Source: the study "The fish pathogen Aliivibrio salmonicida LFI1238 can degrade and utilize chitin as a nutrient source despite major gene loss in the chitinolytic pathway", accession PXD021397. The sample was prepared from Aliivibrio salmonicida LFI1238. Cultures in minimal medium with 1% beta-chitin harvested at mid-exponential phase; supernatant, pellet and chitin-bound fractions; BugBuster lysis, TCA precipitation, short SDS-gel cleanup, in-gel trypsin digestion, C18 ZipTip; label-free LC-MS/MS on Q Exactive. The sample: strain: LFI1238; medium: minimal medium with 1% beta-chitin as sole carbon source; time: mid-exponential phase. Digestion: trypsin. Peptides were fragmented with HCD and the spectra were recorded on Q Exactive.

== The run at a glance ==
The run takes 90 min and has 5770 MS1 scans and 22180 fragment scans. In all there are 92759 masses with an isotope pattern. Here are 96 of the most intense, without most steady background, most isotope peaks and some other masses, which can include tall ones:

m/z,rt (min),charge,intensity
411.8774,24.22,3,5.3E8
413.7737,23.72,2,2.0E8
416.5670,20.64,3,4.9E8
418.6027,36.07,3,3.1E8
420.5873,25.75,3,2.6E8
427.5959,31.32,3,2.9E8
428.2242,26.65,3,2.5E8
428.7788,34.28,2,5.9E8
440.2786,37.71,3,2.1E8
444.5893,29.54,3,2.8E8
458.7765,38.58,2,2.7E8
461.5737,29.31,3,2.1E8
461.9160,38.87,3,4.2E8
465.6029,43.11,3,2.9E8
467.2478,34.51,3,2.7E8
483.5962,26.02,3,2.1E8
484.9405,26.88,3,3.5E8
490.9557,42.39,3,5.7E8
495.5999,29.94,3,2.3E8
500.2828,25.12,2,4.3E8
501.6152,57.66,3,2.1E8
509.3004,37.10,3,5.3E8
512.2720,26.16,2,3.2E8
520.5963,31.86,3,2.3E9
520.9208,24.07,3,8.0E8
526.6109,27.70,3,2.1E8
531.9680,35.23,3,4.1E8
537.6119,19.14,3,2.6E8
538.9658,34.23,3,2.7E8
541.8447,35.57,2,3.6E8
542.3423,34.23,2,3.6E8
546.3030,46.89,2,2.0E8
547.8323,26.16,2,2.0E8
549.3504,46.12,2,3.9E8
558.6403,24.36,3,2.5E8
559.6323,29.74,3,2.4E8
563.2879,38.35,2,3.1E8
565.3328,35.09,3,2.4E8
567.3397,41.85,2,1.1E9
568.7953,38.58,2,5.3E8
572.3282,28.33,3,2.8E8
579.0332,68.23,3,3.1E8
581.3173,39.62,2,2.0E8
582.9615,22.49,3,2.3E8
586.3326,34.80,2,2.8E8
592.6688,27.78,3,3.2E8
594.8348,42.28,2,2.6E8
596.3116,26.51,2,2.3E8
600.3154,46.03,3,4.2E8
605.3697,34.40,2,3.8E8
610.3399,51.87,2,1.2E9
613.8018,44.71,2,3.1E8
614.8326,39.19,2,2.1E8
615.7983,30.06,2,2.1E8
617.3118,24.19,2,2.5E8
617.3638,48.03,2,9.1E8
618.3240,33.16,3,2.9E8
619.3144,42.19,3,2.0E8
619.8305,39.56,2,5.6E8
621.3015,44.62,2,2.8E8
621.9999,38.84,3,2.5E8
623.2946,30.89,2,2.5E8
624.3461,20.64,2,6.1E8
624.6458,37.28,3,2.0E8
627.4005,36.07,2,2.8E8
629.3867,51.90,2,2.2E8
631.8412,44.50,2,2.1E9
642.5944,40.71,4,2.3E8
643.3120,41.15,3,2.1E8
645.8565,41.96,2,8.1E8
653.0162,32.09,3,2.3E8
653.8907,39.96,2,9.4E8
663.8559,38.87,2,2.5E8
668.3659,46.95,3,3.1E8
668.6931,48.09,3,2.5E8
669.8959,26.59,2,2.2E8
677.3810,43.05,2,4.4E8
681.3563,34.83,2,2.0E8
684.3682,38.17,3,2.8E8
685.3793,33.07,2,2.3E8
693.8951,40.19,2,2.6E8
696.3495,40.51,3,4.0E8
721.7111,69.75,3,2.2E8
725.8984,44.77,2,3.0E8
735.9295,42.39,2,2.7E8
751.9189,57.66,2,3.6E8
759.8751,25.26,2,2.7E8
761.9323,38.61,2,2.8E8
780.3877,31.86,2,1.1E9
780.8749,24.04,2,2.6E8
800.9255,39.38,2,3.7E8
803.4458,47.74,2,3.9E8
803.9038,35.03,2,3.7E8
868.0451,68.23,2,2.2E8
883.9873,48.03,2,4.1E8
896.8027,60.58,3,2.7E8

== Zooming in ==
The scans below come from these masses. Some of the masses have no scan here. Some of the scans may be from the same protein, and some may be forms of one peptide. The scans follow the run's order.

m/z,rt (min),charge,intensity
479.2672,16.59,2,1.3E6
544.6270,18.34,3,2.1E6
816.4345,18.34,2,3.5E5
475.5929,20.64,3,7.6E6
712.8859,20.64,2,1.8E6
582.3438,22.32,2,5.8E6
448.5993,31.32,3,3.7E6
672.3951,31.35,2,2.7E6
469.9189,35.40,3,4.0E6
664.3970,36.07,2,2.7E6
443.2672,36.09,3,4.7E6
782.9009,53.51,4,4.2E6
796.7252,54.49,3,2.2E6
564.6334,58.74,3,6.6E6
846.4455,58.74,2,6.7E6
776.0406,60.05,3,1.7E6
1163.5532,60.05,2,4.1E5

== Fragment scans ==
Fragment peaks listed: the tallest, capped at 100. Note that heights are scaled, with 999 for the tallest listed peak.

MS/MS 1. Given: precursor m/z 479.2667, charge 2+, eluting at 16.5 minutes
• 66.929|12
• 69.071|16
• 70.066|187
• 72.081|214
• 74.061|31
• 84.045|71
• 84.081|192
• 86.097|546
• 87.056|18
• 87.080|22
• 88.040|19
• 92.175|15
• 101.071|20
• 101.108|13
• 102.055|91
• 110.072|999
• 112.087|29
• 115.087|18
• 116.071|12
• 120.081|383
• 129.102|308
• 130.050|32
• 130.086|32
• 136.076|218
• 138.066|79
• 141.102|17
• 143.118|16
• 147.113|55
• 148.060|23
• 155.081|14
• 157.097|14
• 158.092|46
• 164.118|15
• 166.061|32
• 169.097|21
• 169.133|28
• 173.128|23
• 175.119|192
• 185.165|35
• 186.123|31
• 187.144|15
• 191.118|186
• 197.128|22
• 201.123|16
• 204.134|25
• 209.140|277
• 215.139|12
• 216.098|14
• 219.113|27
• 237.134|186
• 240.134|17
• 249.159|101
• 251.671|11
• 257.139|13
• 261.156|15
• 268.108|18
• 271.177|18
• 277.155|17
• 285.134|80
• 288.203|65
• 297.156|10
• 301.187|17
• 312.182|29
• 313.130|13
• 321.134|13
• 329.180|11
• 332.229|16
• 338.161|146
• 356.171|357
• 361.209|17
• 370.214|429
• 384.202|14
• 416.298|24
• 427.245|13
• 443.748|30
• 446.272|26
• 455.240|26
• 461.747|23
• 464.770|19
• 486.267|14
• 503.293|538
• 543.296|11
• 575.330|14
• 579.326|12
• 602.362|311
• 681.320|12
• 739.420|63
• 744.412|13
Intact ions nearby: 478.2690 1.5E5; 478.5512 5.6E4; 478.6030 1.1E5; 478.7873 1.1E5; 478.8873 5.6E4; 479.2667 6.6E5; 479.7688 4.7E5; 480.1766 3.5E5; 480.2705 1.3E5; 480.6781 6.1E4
Proposed peptides:
1. AFHVGGTIR (prob. 99%)
Source protein: 2-oxoglutarate dehydrogenase E1 component (sucA, B6EHV4)
Peaks accounted for:
immonium V: 72.08
immonium T: 74.06
immonium L/I: 86.10
immonium H: 110.07
immonium R-NH3: 112.09
immonium F: 120.08
int. VG-CO: 129.10
int. VG: 157.10
y1-NH3: 158.09
y1: 175.12
int. TI-CO: 187.14
a2: 191.12
int. TI-H2O: 197.13
int. HV-CO: 209.14
int. TI: 215.14
int. GGT: 216.10
b2: 219.11
int. HV: 237.13
int. FH-CO: 257.14
y2-NH3: 271.18
int. FH: 285.13
y2: 288.20
int. GGTI: 329.18
b3-H2O: 338.16
b3: 356.17
y7-H2O++: 361.21
y7++: 370.21
int. FHV: 384.20
a4: 427.25
y8++: 443.75
y4: 446.27
b4: 455.24
y5-NH3: 486.27
y5: 503.29
y6: 602.36
y7: 739.42

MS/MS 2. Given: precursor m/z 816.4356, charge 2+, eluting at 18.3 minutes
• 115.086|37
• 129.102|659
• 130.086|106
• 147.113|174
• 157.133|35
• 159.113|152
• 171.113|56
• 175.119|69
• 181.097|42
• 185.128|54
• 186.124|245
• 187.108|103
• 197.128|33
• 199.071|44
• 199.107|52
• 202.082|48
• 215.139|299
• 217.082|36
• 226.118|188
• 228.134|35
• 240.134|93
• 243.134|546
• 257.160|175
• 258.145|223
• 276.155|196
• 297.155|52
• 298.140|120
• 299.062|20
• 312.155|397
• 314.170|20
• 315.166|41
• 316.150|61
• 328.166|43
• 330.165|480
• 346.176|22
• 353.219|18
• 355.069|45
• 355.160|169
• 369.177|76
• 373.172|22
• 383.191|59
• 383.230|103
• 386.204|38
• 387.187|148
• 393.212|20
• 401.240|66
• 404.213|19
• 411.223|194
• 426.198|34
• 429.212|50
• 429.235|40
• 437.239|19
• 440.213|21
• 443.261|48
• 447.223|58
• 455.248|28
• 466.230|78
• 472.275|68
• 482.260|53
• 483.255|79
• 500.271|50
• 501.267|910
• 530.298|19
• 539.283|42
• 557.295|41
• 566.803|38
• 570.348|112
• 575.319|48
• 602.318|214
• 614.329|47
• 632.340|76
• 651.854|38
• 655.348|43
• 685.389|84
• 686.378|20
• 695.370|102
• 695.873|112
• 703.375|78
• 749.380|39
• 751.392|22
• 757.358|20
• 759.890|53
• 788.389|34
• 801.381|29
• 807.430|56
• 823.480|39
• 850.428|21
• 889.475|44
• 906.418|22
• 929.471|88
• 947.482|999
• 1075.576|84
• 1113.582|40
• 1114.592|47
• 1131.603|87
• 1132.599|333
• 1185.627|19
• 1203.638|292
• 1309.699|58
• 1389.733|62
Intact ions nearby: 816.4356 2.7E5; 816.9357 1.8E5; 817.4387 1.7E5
Proposed peptides:
1. LESVAGKPTFTPQEK (prob. 99%)
Source protein: 2-oxoglutarate dehydrogenase E1 component (sucA, B6EHV4)
Peaks accounted for:
y1-H2O: 129.10
y1-NH3: 130.09
y1: 147.11
int. SV-CO: 159.11
int. VA: 171.11
int. PT-H2O: 181.10
int. GK: 186.12
int. SV: 187.11
int. ES-H2O: 199.07
int. PT: 199.11
a2: 215.14
int. ES: 217.08
int. PQ: 226.12
int. VAG: 228.13
b2: 243.13
int. AGK: 257.16
y2-H2O: 258.15
y2: 276.16
int. ESV-H2O: 298.14
b3-H2O: 312.16
int. SVAG: 315.17
int. ESV: 316.15
int. PTF-H2O: 328.17
b3: 330.17
int. PTF: 346.18
int. PQE: 355.16
y3-H2O: 386.20
y3-NH3: 387.19
a4: 401.24
y3: 404.21
b4-H2O: 411.22
b4: 429.24
int. PTFT: 447.22
a5: 472.28
b5-H2O: 482.26
y4-H2O: 483.26
b5: 500.27
y4: 501.27
b6-H2O: 539.28
b6: 557.30
y10++: 566.80
y5: 602.32
y12++: 651.85
b7: 685.39
y13++: 695.37
y13++ 13C: 695.87
y6: 749.38
y14++: 759.89
p-H2O++: 807.43
y7: 850.43
y8-H2O: 929.47
y8: 947.48
y9: 1075.58
b11: 1131.60
y10: 1132.60
y11-H2O: 1185.63
y11: 1203.64
y13: 1389.73

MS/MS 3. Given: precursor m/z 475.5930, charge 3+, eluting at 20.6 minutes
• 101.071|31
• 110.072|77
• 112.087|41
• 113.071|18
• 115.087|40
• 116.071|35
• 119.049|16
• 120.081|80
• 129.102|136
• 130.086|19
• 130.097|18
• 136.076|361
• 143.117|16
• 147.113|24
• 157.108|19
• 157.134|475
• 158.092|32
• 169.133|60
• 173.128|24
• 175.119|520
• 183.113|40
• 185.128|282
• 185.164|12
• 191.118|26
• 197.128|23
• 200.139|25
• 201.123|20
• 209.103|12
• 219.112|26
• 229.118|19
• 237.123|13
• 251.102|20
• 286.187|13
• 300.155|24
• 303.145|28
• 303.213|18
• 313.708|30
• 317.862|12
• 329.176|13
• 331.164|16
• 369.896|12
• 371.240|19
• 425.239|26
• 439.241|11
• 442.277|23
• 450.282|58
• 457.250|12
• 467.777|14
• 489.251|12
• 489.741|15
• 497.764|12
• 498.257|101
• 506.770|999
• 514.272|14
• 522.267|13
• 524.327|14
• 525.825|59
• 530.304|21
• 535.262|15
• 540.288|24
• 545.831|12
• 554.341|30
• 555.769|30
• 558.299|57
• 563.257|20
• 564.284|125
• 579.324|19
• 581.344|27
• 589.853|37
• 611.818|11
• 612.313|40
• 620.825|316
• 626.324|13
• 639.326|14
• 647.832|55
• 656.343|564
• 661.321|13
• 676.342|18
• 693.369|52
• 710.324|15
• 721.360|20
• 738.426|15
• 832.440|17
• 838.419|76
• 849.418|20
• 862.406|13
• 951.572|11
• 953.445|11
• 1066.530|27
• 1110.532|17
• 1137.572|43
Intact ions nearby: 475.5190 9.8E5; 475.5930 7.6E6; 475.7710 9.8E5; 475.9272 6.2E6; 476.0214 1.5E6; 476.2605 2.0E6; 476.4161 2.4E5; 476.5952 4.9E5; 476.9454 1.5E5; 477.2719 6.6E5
Proposed peptides:
1. IALDYRNEFKR (prob. 99%)
Source protein: 2-oxoglutarate dehydrogenase E1 component (sucA, B6EHV4)
Peaks accounted for:
immonium R-NH3: 112.09
immonium F: 120.08
immonium Y: 136.08
y1-H2O: 157.11
a2: 157.13
y1-NH3: 158.09
y1: 175.12
b2: 185.13
int. LD-CO: 201.12
int. LD: 229.12
y2-NH3: 286.19
int. ALD: 300.16
y2: 303.21
y6++: 425.24
y3: 450.28
y7-H2O++: 497.76
y7-NH3++: 498.26
y7++: 506.77
y8-NH3++: 555.77
int. YRNE: 563.26
y8++: 564.28
y4: 579.32
y9-H2O++: 611.82
y9-NH3++: 612.31
y9++: 620.83
y10-NH3++: 647.83
y10++: 656.34
y5-NH3: 676.34
y5: 693.37
y6-NH3: 832.44
y8-NH3: 1110.53
Probably co-isolated: RVGGSTYQVPVEVRPVR, charge 4, m/z 475.52; its peaks: y3 371.24, b5 457.25, b6 558.30, b7 721.36, b8 849.42, y8 951.57

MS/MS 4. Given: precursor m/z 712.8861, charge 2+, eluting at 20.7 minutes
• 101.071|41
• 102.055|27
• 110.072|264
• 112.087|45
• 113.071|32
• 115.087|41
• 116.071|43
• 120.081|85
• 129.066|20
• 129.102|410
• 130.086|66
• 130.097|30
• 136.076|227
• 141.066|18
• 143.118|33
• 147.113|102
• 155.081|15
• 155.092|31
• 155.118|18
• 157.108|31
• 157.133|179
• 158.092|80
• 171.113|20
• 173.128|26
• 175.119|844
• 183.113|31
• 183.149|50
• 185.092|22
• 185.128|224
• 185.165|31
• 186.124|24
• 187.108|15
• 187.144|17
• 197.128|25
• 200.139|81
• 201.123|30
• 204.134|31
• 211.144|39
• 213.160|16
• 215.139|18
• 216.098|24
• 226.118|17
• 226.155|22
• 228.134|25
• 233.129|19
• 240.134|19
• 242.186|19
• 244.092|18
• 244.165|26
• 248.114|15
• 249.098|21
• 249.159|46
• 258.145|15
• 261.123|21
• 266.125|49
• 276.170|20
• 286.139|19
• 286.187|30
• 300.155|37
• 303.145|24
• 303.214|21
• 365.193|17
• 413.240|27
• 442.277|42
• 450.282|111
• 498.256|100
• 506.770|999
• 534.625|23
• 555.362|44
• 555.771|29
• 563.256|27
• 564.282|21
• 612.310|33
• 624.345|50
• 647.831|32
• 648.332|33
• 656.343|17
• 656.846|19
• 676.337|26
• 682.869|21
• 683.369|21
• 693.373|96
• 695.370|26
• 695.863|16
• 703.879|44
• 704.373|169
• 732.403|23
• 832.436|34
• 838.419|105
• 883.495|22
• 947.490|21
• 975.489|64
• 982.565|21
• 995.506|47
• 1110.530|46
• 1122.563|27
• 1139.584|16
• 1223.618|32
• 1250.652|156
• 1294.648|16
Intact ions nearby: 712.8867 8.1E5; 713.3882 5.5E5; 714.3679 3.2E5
The same neutral mass as scan 3, at another charge and at about the same time. Shared peaks include scan 3's b2, y1, y2, y3, y5, y7++, y8++ and y10++.
Proposed peptides:
1. IALDYRNEFKR (prob. 99%)
Source protein: 2-oxoglutarate dehydrogenase E1 component (sucA, B6EHV4)
Peaks accounted for:
immonium E: 102.06
immonium R-NH3: 112.09
immonium F: 120.08
immonium Y: 136.08
y1-H2O: 157.11
a2: 157.13
y1-NH3: 158.09
y1: 175.12
b2: 185.13
int. NE-CO: 216.10
int. NE: 244.09
int. FK: 276.17
y2-NH3: 286.19
int. ALD: 300.16
y2: 303.21
b4: 413.24
y3: 450.28
y7-NH3++: 498.26
y7++: 506.77
y8-NH3++: 555.77
int. YRNE: 563.26
y8++: 564.28
y9-NH3++: 612.31
y10-NH3++: 647.83
y10-NH3++ 13C: 648.33
y10++: 656.34
y10++ 13C: 656.85
y5-NH3: 676.34
y5: 693.37
p-H2O++: 703.88
p-NH3++: 704.37
b6: 732.40
y6-NH3: 832.44
a8: 947.49
b8: 975.49
y7-NH3: 995.51
y8-NH3: 1110.53
b9: 1122.56
y9-NH3: 1223.62
b10: 1250.65
y10-NH3: 1294.65

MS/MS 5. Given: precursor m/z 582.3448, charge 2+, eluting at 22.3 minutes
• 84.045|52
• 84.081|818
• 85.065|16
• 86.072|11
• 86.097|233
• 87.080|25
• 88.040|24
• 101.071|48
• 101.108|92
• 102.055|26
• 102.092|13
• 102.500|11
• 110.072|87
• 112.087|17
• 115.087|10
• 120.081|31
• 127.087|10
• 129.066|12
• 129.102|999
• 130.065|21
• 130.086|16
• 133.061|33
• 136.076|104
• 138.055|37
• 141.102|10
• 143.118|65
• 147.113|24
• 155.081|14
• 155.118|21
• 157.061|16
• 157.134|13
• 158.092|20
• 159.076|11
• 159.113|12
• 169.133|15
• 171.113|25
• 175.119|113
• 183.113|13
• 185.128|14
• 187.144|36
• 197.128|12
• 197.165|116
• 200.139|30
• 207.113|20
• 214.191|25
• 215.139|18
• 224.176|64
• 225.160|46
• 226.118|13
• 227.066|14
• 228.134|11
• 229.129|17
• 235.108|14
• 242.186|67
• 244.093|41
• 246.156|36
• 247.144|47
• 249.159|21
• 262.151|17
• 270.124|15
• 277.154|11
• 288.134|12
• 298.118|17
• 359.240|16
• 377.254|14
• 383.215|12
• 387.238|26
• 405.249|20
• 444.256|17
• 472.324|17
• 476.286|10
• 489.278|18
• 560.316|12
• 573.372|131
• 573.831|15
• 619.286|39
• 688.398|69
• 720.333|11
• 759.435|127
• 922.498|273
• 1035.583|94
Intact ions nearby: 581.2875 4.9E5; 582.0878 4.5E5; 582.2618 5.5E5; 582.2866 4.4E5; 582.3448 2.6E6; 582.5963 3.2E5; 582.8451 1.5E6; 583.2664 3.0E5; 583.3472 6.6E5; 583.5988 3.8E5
Proposed peptides:
1. KLYADTLIAR (prob. 99%)
Source protein: 2-oxoglutarate dehydrogenase E1 component (sucA, B6EHV4)
Peaks accounted for:
immonium K-NH3: 84.08
immonium L/I: 86.10
immonium D: 88.04
a1: 101.11
immonium R-NH3: 112.09
immonium Y: 136.08
y1-NH3: 158.09
y1: 175.12
a2: 214.19
b2-H2O: 224.18
b2-NH3: 225.16
y2-NH3: 229.13
b2: 242.19
y2: 246.16
y3: 359.24
a3: 377.25
b3-H2O: 387.24
b3: 405.25
y4: 472.32
b4: 476.29
y5: 573.37
p-NH3++: 573.83
y6: 688.40
y7: 759.44
y8: 922.50
y9: 1035.58

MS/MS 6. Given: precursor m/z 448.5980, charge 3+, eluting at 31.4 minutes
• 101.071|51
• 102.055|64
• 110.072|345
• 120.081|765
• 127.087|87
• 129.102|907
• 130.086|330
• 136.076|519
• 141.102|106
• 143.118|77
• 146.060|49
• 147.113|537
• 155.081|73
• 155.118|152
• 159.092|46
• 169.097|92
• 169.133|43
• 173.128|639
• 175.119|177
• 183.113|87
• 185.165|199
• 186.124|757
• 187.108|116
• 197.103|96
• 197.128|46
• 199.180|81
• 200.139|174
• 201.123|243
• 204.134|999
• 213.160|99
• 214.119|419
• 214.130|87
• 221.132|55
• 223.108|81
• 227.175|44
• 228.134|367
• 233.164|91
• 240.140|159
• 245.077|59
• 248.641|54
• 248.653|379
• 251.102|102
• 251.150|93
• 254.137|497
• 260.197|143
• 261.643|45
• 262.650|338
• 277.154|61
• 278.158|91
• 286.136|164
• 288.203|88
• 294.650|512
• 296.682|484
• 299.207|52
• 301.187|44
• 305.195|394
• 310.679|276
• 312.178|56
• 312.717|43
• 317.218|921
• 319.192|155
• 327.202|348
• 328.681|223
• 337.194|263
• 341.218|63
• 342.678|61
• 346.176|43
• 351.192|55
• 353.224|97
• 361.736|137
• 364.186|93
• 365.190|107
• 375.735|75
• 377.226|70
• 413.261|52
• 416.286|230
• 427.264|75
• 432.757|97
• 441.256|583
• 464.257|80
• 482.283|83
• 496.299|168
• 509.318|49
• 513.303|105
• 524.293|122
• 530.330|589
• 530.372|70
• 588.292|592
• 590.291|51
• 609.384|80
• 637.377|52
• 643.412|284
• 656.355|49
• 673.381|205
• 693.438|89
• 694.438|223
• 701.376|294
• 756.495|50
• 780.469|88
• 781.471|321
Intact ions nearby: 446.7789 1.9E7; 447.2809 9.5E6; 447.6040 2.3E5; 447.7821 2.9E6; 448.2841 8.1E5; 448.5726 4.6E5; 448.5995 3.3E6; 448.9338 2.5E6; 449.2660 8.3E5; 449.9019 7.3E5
Proposed peptides:
1. GRLNM(ox)LINVLGK (prob. 99%)
Source protein: 2-oxoglutarate dehydrogenase E1 component (sucA, B6EHV4)
Peaks accounted for:
y1-H2O: 129.10
y1-NH3: 130.09
y1: 147.11
y2-H2O: 186.12
y2-NH3: 187.11
b2-NH3: 197.10
y2: 204.13
b2: 214.13
b4++: 221.13
b5-NH3++: 286.14
b5++: 294.65
y3-H2O: 299.21
y3: 317.22
int. INV: 327.20
int. LIN: 341.22
b6-NH3++: 342.68
b6++: 351.19
a4: 413.26
y4: 416.29
p-CH4SO+++: 427.26
b4: 441.26
y5-NH3: 513.30
b5-CH4SO: 524.29
y5: 530.33
b5: 588.29
b6-CH4SO: 637.38
y6: 643.41
a6: 673.38
b6: 701.38
y7: 756.50

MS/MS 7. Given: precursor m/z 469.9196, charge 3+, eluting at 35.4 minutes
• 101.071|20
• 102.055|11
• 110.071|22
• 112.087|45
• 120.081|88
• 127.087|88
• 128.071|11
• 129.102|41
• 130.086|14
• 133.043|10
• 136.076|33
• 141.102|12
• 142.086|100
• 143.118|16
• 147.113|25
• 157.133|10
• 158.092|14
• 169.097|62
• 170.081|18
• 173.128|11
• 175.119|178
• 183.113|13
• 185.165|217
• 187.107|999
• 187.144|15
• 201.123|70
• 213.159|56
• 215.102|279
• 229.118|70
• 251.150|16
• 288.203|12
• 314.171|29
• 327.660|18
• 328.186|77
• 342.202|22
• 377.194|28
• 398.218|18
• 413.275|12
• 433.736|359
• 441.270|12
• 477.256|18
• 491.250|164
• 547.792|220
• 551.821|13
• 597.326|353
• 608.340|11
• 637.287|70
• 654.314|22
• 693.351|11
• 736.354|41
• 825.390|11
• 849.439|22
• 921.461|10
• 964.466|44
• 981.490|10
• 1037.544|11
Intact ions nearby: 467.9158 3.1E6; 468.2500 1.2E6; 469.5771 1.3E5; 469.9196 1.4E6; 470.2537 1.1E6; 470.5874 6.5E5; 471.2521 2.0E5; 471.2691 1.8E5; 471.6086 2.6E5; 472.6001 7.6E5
Proposed peptides:
1. DVVIDLVC(cam)YRR (prob. 99%)
Source protein: 2-oxoglutarate dehydrogenase E1 component (sucA, B6EHV4)
Peaks accounted for:
immonium R-NH3: 112.09
immonium C(cam): 133.04
immonium Y: 136.08
y1-NH3: 158.09
y1: 175.12
int. VI-CO: 185.17
a2: 187.11
int. ID-CO: 201.12
int. VI: 213.16
b2: 215.10
int. ID: 229.12
b3: 314.17
y4++: 327.66
int. VID: 328.19
int. IDL: 342.20
y5++: 377.19
y6++: 433.74
int. VIDL: 441.27
y3-NH3: 477.26
y7++: 491.25
y8++: 547.79
y9++: 597.33
y4-NH3: 637.29
y4: 654.31
y5-NH3: 736.35
y6-NH3: 849.44
y7-NH3: 964.47
y7: 981.49

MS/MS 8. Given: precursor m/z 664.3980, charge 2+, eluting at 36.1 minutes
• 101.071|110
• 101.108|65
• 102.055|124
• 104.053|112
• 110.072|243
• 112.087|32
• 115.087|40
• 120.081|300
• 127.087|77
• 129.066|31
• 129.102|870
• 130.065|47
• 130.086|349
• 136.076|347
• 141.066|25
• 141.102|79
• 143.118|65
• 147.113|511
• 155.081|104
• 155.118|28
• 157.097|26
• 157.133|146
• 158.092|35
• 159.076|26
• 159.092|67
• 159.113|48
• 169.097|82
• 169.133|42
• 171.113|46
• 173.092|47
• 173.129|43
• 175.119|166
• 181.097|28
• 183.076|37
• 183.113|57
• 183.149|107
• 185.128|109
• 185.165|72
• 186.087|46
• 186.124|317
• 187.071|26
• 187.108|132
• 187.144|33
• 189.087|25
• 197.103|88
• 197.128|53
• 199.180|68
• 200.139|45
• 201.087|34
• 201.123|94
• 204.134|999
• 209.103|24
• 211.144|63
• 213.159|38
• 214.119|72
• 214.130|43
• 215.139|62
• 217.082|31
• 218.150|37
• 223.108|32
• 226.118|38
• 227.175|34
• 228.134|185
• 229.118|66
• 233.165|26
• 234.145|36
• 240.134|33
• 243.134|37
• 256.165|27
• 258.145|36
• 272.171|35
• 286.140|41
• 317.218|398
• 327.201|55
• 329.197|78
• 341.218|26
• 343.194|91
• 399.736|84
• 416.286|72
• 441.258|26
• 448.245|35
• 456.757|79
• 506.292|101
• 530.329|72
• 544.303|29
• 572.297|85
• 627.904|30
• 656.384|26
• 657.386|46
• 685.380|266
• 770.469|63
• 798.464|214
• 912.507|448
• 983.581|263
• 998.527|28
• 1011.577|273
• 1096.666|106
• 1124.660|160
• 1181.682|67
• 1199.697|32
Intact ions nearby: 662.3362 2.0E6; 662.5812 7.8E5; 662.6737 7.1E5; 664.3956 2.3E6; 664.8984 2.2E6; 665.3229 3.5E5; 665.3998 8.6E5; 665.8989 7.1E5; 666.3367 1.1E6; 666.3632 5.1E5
Compared with scan 6, this peptide measures about 15.99 Da lighter. Recurring here: scan 6's b2, b4, y1, y2, y3, y4 and y5. Moved by the same mass, divided by the ion's charge: that scan's b5 to 572.30, b6 to 685.38, b6++ to 343.19.
Proposed peptides:
1. GRLNMLINVLGK (prob. 99%)
Source protein: 2-oxoglutarate dehydrogenase E1 component (sucA, B6EHV4)
Peaks accounted for:
immonium K: 101.11
immonium M: 104.05
immonium R-NH3: 112.09
y1-H2O: 129.10
y1-NH3: 130.09
int. LG-CO: 143.12
y1: 147.11
int. LG: 171.11
int. VL-CO: 185.17
y2-H2O: 186.12
y2-NH3: 187.11
b2-NH3: 197.10
int. LI-CO: 199.18
int. LN-CO: 200.14
y2: 204.13
int. VL: 213.16
int. NV: 214.12
b2: 214.13
int. LI: 227.18
int. LN: 228.13
y3: 317.22
int. INV: 327.20
int. LIN: 341.22
b6++: 343.19
b7++: 399.74
y4: 416.29
b4: 441.26
b8-NH3++: 448.25
b8++: 456.76
b9++: 506.29
y5: 530.33
a5: 544.30
b5: 572.30
a6: 657.39
b6: 685.38
a7: 770.47
b7: 798.46
b8: 912.51
a9: 983.58
b9: 1011.58
a10: 1096.67
b10: 1124.66
b11: 1181.68

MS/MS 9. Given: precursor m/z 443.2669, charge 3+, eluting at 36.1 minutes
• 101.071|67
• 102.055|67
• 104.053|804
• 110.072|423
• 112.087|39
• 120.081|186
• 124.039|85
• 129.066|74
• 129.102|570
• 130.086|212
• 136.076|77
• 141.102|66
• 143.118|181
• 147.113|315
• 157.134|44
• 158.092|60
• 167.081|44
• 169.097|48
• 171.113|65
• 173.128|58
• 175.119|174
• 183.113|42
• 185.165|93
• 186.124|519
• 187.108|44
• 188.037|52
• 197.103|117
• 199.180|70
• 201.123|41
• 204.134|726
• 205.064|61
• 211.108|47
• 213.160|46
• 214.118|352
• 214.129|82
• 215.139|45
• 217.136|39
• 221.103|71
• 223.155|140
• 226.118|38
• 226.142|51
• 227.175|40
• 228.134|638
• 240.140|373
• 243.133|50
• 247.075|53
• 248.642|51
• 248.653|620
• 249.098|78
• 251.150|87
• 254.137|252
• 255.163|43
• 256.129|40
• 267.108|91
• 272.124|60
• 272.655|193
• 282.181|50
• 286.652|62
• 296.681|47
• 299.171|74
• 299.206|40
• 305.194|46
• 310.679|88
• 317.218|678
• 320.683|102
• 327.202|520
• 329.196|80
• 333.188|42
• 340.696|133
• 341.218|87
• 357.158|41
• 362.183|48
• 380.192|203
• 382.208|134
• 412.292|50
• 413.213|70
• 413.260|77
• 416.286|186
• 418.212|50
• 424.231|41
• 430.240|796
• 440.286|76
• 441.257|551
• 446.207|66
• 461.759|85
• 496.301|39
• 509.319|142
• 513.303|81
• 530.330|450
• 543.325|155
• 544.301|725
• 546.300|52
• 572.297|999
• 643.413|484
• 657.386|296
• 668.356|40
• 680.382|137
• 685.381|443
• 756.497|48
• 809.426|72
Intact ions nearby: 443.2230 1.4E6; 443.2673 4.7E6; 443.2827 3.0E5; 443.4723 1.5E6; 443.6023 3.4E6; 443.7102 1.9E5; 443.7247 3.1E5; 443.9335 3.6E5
Same neutral mass as scan 8, at another charge and at about the same time. Shared peaks include scan 8's b4, b5, b6, y1, y2, y3, y4 and y5.
Proposed peptides:
1. GRLNMLINVLGK (prob. 99%)
Source protein: 2-oxoglutarate dehydrogenase E1 component (sucA, B6EHV4)
Peaks accounted for:
immonium M: 104.05
immonium R-NH3: 112.09
y1-H2O: 129.10
y1-NH3: 130.09
y1: 147.11
y2-H2O: 186.12
y2-NH3: 187.11
b2-NH3: 197.10
y2: 204.13
b2: 214.13
b5++: 286.65
y3-H2O: 299.21
y3: 317.22
int. INV: 327.20
int. LIN: 341.22
a4: 413.26
y4: 416.29
b4-NH3: 424.23
int. LINV: 440.29
b4: 441.26
y5-NH3: 513.30
y5: 530.33
a5: 544.30
b5: 572.30
y6: 643.41
a6: 657.39
b6-NH3: 668.36
b6: 685.38
y7: 756.50

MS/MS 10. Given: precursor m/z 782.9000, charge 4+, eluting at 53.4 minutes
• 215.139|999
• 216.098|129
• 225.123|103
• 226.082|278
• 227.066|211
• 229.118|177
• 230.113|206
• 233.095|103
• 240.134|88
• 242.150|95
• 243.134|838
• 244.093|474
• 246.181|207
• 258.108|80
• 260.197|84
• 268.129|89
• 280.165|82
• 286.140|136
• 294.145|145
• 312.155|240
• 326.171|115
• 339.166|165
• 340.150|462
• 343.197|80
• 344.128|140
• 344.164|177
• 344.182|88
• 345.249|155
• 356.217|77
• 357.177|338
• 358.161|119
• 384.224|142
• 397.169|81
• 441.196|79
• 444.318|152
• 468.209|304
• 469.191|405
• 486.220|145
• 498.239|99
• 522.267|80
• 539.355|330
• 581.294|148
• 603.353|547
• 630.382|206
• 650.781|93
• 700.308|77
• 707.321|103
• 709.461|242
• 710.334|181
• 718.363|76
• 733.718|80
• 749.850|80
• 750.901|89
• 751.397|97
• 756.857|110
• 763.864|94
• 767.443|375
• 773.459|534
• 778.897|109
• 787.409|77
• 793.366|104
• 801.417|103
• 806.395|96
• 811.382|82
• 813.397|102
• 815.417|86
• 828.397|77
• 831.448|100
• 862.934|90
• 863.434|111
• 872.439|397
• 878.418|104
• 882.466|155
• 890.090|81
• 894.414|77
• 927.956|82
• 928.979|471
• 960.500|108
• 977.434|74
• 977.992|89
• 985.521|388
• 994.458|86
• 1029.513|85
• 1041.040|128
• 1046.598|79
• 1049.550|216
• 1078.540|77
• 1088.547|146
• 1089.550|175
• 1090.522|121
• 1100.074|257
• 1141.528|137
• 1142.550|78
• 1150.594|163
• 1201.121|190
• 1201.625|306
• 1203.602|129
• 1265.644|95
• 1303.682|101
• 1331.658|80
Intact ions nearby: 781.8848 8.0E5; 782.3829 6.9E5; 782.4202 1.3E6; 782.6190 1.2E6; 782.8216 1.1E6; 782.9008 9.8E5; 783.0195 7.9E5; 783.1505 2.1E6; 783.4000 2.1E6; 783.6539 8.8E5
Proposed peptides:
1. QDLELETTTQLINEYRDALDHGEVVVK (prob. 99%)
Source protein: 2-oxoglutarate dehydrogenase E1 component (sucA, B6EHV4)
Peaks accounted for:
int. LE-CO: 215.14
a2: 216.10
int. LE-H2O: 225.12
b2-H2O: 226.08
b2-NH3: 227.07
int. DL: 229.12
int. TQ: 230.11
int. QL: 242.15
int. LE: 243.13
b2: 244.09
y2: 246.18
int. GEV-H2O: 268.13
int. GEV: 286.14
int. LET-H2O: 326.17
b3-H2O: 339.17
b3-NH3: 340.15
int. TQL: 343.20
int. LET: 344.18
y3: 345.25
int. LEL: 356.22
b3: 357.18
int. DLE: 358.16
y7++: 384.22
y4: 444.32
b4-H2O: 468.21
b4-NH3: 469.19
b4: 486.22
b5-H2O: 581.29
y6: 630.38
b6-H2O: 710.33
y19+++: 733.72
y13++: 750.90
y13++ 13C: 751.40
y7: 767.44
b7-H2O: 811.38
y14++: 815.42
y15-H2O++: 863.43
y15++: 872.44
y8: 882.47
y16++: 928.98
y17++: 985.52
y18-NH3++: 1041.04
y18++: 1049.55
y19++: 1100.07
b10-H2O: 1141.53
y20++: 1150.59
y21++: 1201.12
y22++: 1265.64
Probably co-isolated: EMTLEQLEEALEK, charge 2, m/z 781.88; its peaks: y6 718.36, y7 831.45, y9 1088.55, y10 1201.63

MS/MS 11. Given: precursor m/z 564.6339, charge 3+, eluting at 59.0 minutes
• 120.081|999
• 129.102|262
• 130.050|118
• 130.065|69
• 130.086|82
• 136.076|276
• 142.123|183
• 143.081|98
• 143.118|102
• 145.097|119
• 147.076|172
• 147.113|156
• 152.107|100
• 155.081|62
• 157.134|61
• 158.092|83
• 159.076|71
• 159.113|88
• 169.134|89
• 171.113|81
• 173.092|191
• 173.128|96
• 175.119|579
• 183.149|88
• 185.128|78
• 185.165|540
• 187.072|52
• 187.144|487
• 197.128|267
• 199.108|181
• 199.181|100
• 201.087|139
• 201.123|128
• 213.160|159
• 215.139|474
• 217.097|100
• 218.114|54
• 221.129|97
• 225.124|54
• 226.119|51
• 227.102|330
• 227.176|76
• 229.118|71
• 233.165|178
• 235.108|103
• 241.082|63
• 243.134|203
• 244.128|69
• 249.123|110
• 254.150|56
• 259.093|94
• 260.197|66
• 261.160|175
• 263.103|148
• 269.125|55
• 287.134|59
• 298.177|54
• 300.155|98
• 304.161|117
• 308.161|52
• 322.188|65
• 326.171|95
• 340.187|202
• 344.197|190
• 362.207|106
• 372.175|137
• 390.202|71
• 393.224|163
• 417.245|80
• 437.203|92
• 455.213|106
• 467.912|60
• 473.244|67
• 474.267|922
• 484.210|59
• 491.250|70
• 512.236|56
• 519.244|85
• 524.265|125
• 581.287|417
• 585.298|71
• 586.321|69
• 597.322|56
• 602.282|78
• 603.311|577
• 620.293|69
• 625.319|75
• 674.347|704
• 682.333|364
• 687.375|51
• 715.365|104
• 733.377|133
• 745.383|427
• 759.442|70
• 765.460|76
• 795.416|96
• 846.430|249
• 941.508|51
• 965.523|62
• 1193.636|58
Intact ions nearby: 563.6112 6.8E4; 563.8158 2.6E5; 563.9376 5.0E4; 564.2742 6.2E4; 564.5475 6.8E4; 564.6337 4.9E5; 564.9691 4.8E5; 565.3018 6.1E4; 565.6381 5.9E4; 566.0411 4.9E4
Proposed peptides:
1. LTFLEELTAAEGLER (prob. 99%)
Source protein: 2-oxoglutarate dehydrogenase E1 component (sucA, B6EHV4)
Peaks accounted for:
immonium F: 120.08
int. AA: 143.08
int. GL-CO: 143.12
int. TA-CO: 145.10
int. TA-H2O: 155.08
y1-NH3: 158.09
int. EG-CO: 159.08
int. GL: 171.11
int. TA: 173.09
y1: 175.12
int. EG: 187.07
a2: 187.14
b2-H2O: 197.13
int. AE: 201.09
b2: 215.14
int. TF-CO: 221.13
int. LE-H2O: 225.12
int. TAA-H2O: 226.12
int. FL-CO: 233.17
int. EE-H2O: 241.08
int. LE: 243.13
int. TAA: 244.13
int. TF: 249.12
int. EE: 259.09
int. FL: 261.16
y2-NH3: 287.13
int. EGL: 300.16
y2: 304.16
b3-H2O: 344.20
b3: 362.21
int. LEE: 372.18
int. FLE: 390.20
y3: 417.25
y4: 474.27
int. TFLE: 491.25
int. FLEE: 519.24
y5-H2O: 585.30
b5-H2O: 586.32
y5: 603.31
y6: 674.35
b6-H2O: 715.37
b6: 733.38
y7: 745.38
y8: 846.43
y9-H2O: 941.51

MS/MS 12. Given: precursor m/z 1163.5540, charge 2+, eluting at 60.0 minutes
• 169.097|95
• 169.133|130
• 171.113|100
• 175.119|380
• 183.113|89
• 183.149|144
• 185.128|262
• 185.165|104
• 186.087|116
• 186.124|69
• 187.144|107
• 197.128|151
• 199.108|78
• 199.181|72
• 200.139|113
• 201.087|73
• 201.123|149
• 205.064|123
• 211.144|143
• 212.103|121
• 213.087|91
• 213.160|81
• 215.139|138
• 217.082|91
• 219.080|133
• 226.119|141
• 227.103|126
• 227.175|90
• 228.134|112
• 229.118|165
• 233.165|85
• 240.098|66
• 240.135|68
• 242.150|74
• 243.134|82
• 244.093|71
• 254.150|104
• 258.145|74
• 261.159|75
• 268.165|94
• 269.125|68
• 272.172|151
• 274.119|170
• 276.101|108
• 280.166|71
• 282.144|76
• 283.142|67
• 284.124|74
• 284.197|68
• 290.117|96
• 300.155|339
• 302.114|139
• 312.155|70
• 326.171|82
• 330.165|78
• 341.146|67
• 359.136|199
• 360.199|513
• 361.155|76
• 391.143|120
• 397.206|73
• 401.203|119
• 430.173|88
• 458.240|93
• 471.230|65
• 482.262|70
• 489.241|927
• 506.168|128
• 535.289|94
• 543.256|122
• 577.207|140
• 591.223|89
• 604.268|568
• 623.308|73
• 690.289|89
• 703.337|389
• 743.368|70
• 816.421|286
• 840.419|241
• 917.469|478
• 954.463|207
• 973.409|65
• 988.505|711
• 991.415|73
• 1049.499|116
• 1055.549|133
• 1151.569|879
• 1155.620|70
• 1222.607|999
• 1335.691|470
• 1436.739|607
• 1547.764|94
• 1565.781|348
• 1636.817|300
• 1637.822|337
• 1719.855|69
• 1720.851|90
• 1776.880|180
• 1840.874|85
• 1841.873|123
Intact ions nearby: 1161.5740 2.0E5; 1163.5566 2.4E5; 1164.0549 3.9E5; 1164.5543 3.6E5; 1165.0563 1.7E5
Proposed peptides:
1. AIDWGM(ox)AETLAYATLVDEGQR (prob. 99%)
Source protein: 2-oxoglutarate dehydrogenase E1 component (sucA, B6EHV4)
Peaks accounted for:
y1: 175.12
b2: 185.13
int. LV-CO: 185.17
int. GQ: 186.09
int. TL-CO: 187.14
int. TL-H2O: 197.13
int. AE: 201.09
int. ID-CO: 201.12
int. GM(ox): 205.06
int. LV: 213.16
int. TL: 215.14
int. M(ox)A: 219.08
int. ID: 229.12
int. DW-CO: 274.12
int. GM(ox)A: 276.10
b3-H2O: 282.14
b3: 300.16
int. DW: 302.11
int. DWG: 359.14
y3: 360.20
int. WGM(ox): 391.14
y4-H2O: 471.23
y4: 489.24
int. DWGM(ox): 506.17
b5: 543.26
y5: 604.27
b6: 690.29
y6: 703.34
y7: 816.42
y8: 917.47
b9-H2O: 973.41
y9: 988.51
b9: 991.42
y10: 1151.57
y11: 1222.61
y12: 1335.69
y13: 1436.74
y14-H2O: 1547.76
y14: 1565.78
y15: 1636.82
y15 13C: 1637.82
y16-CH4SO: 1719.86
y16-CH4SO 13C: 1720.85
y17-CH4SO: 1776.88
y17: 1840.87
y17 13C: 1841.87

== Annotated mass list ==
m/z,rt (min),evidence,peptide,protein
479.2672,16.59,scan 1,AFHVGGTIR,sucA
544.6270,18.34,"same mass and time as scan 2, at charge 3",LESVAGKPTFTPQEK,sucA
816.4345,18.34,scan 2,LESVAGKPTFTPQEK,sucA
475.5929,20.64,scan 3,IALDYRNEFKR,sucA
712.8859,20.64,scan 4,IALDYRNEFKR,sucA
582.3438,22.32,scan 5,KLYADTLIAR,sucA
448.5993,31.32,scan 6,GRLNM(ox)LINVLGK,sucA
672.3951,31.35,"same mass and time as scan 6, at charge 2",GRLNM(ox)LINVLGK,sucA
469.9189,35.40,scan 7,DVVIDLVC(cam)YRR,sucA
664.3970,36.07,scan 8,GRLNMLINVLGK,sucA
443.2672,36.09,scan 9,GRLNMLINVLGK,sucA
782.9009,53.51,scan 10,QDLELETTTQLINEYRDALDHGEVVVK,sucA
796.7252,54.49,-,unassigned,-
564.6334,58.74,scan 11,LTFLEELTAAEGLER,sucA
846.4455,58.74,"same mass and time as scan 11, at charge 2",LTFLEELTAAEGLER,sucA
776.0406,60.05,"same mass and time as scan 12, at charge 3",AIDWGM(ox)AETLAYATLVDEGQR,sucA
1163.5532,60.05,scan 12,AIDWGM(ox)AETLAYATLVDEGQR,sucA

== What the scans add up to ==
- Scans 1, 2, 3, 4, 5, 6, 7, 8, 9, 10, 11 and 12: 9 peptides of 2-oxoglutarate dehydrogenase E1 component (sucA, B6EHV4). These scans cover residues 189-218, 265-276, 380-388, 439-460, 488-524 and 593-613 of its 938 residues.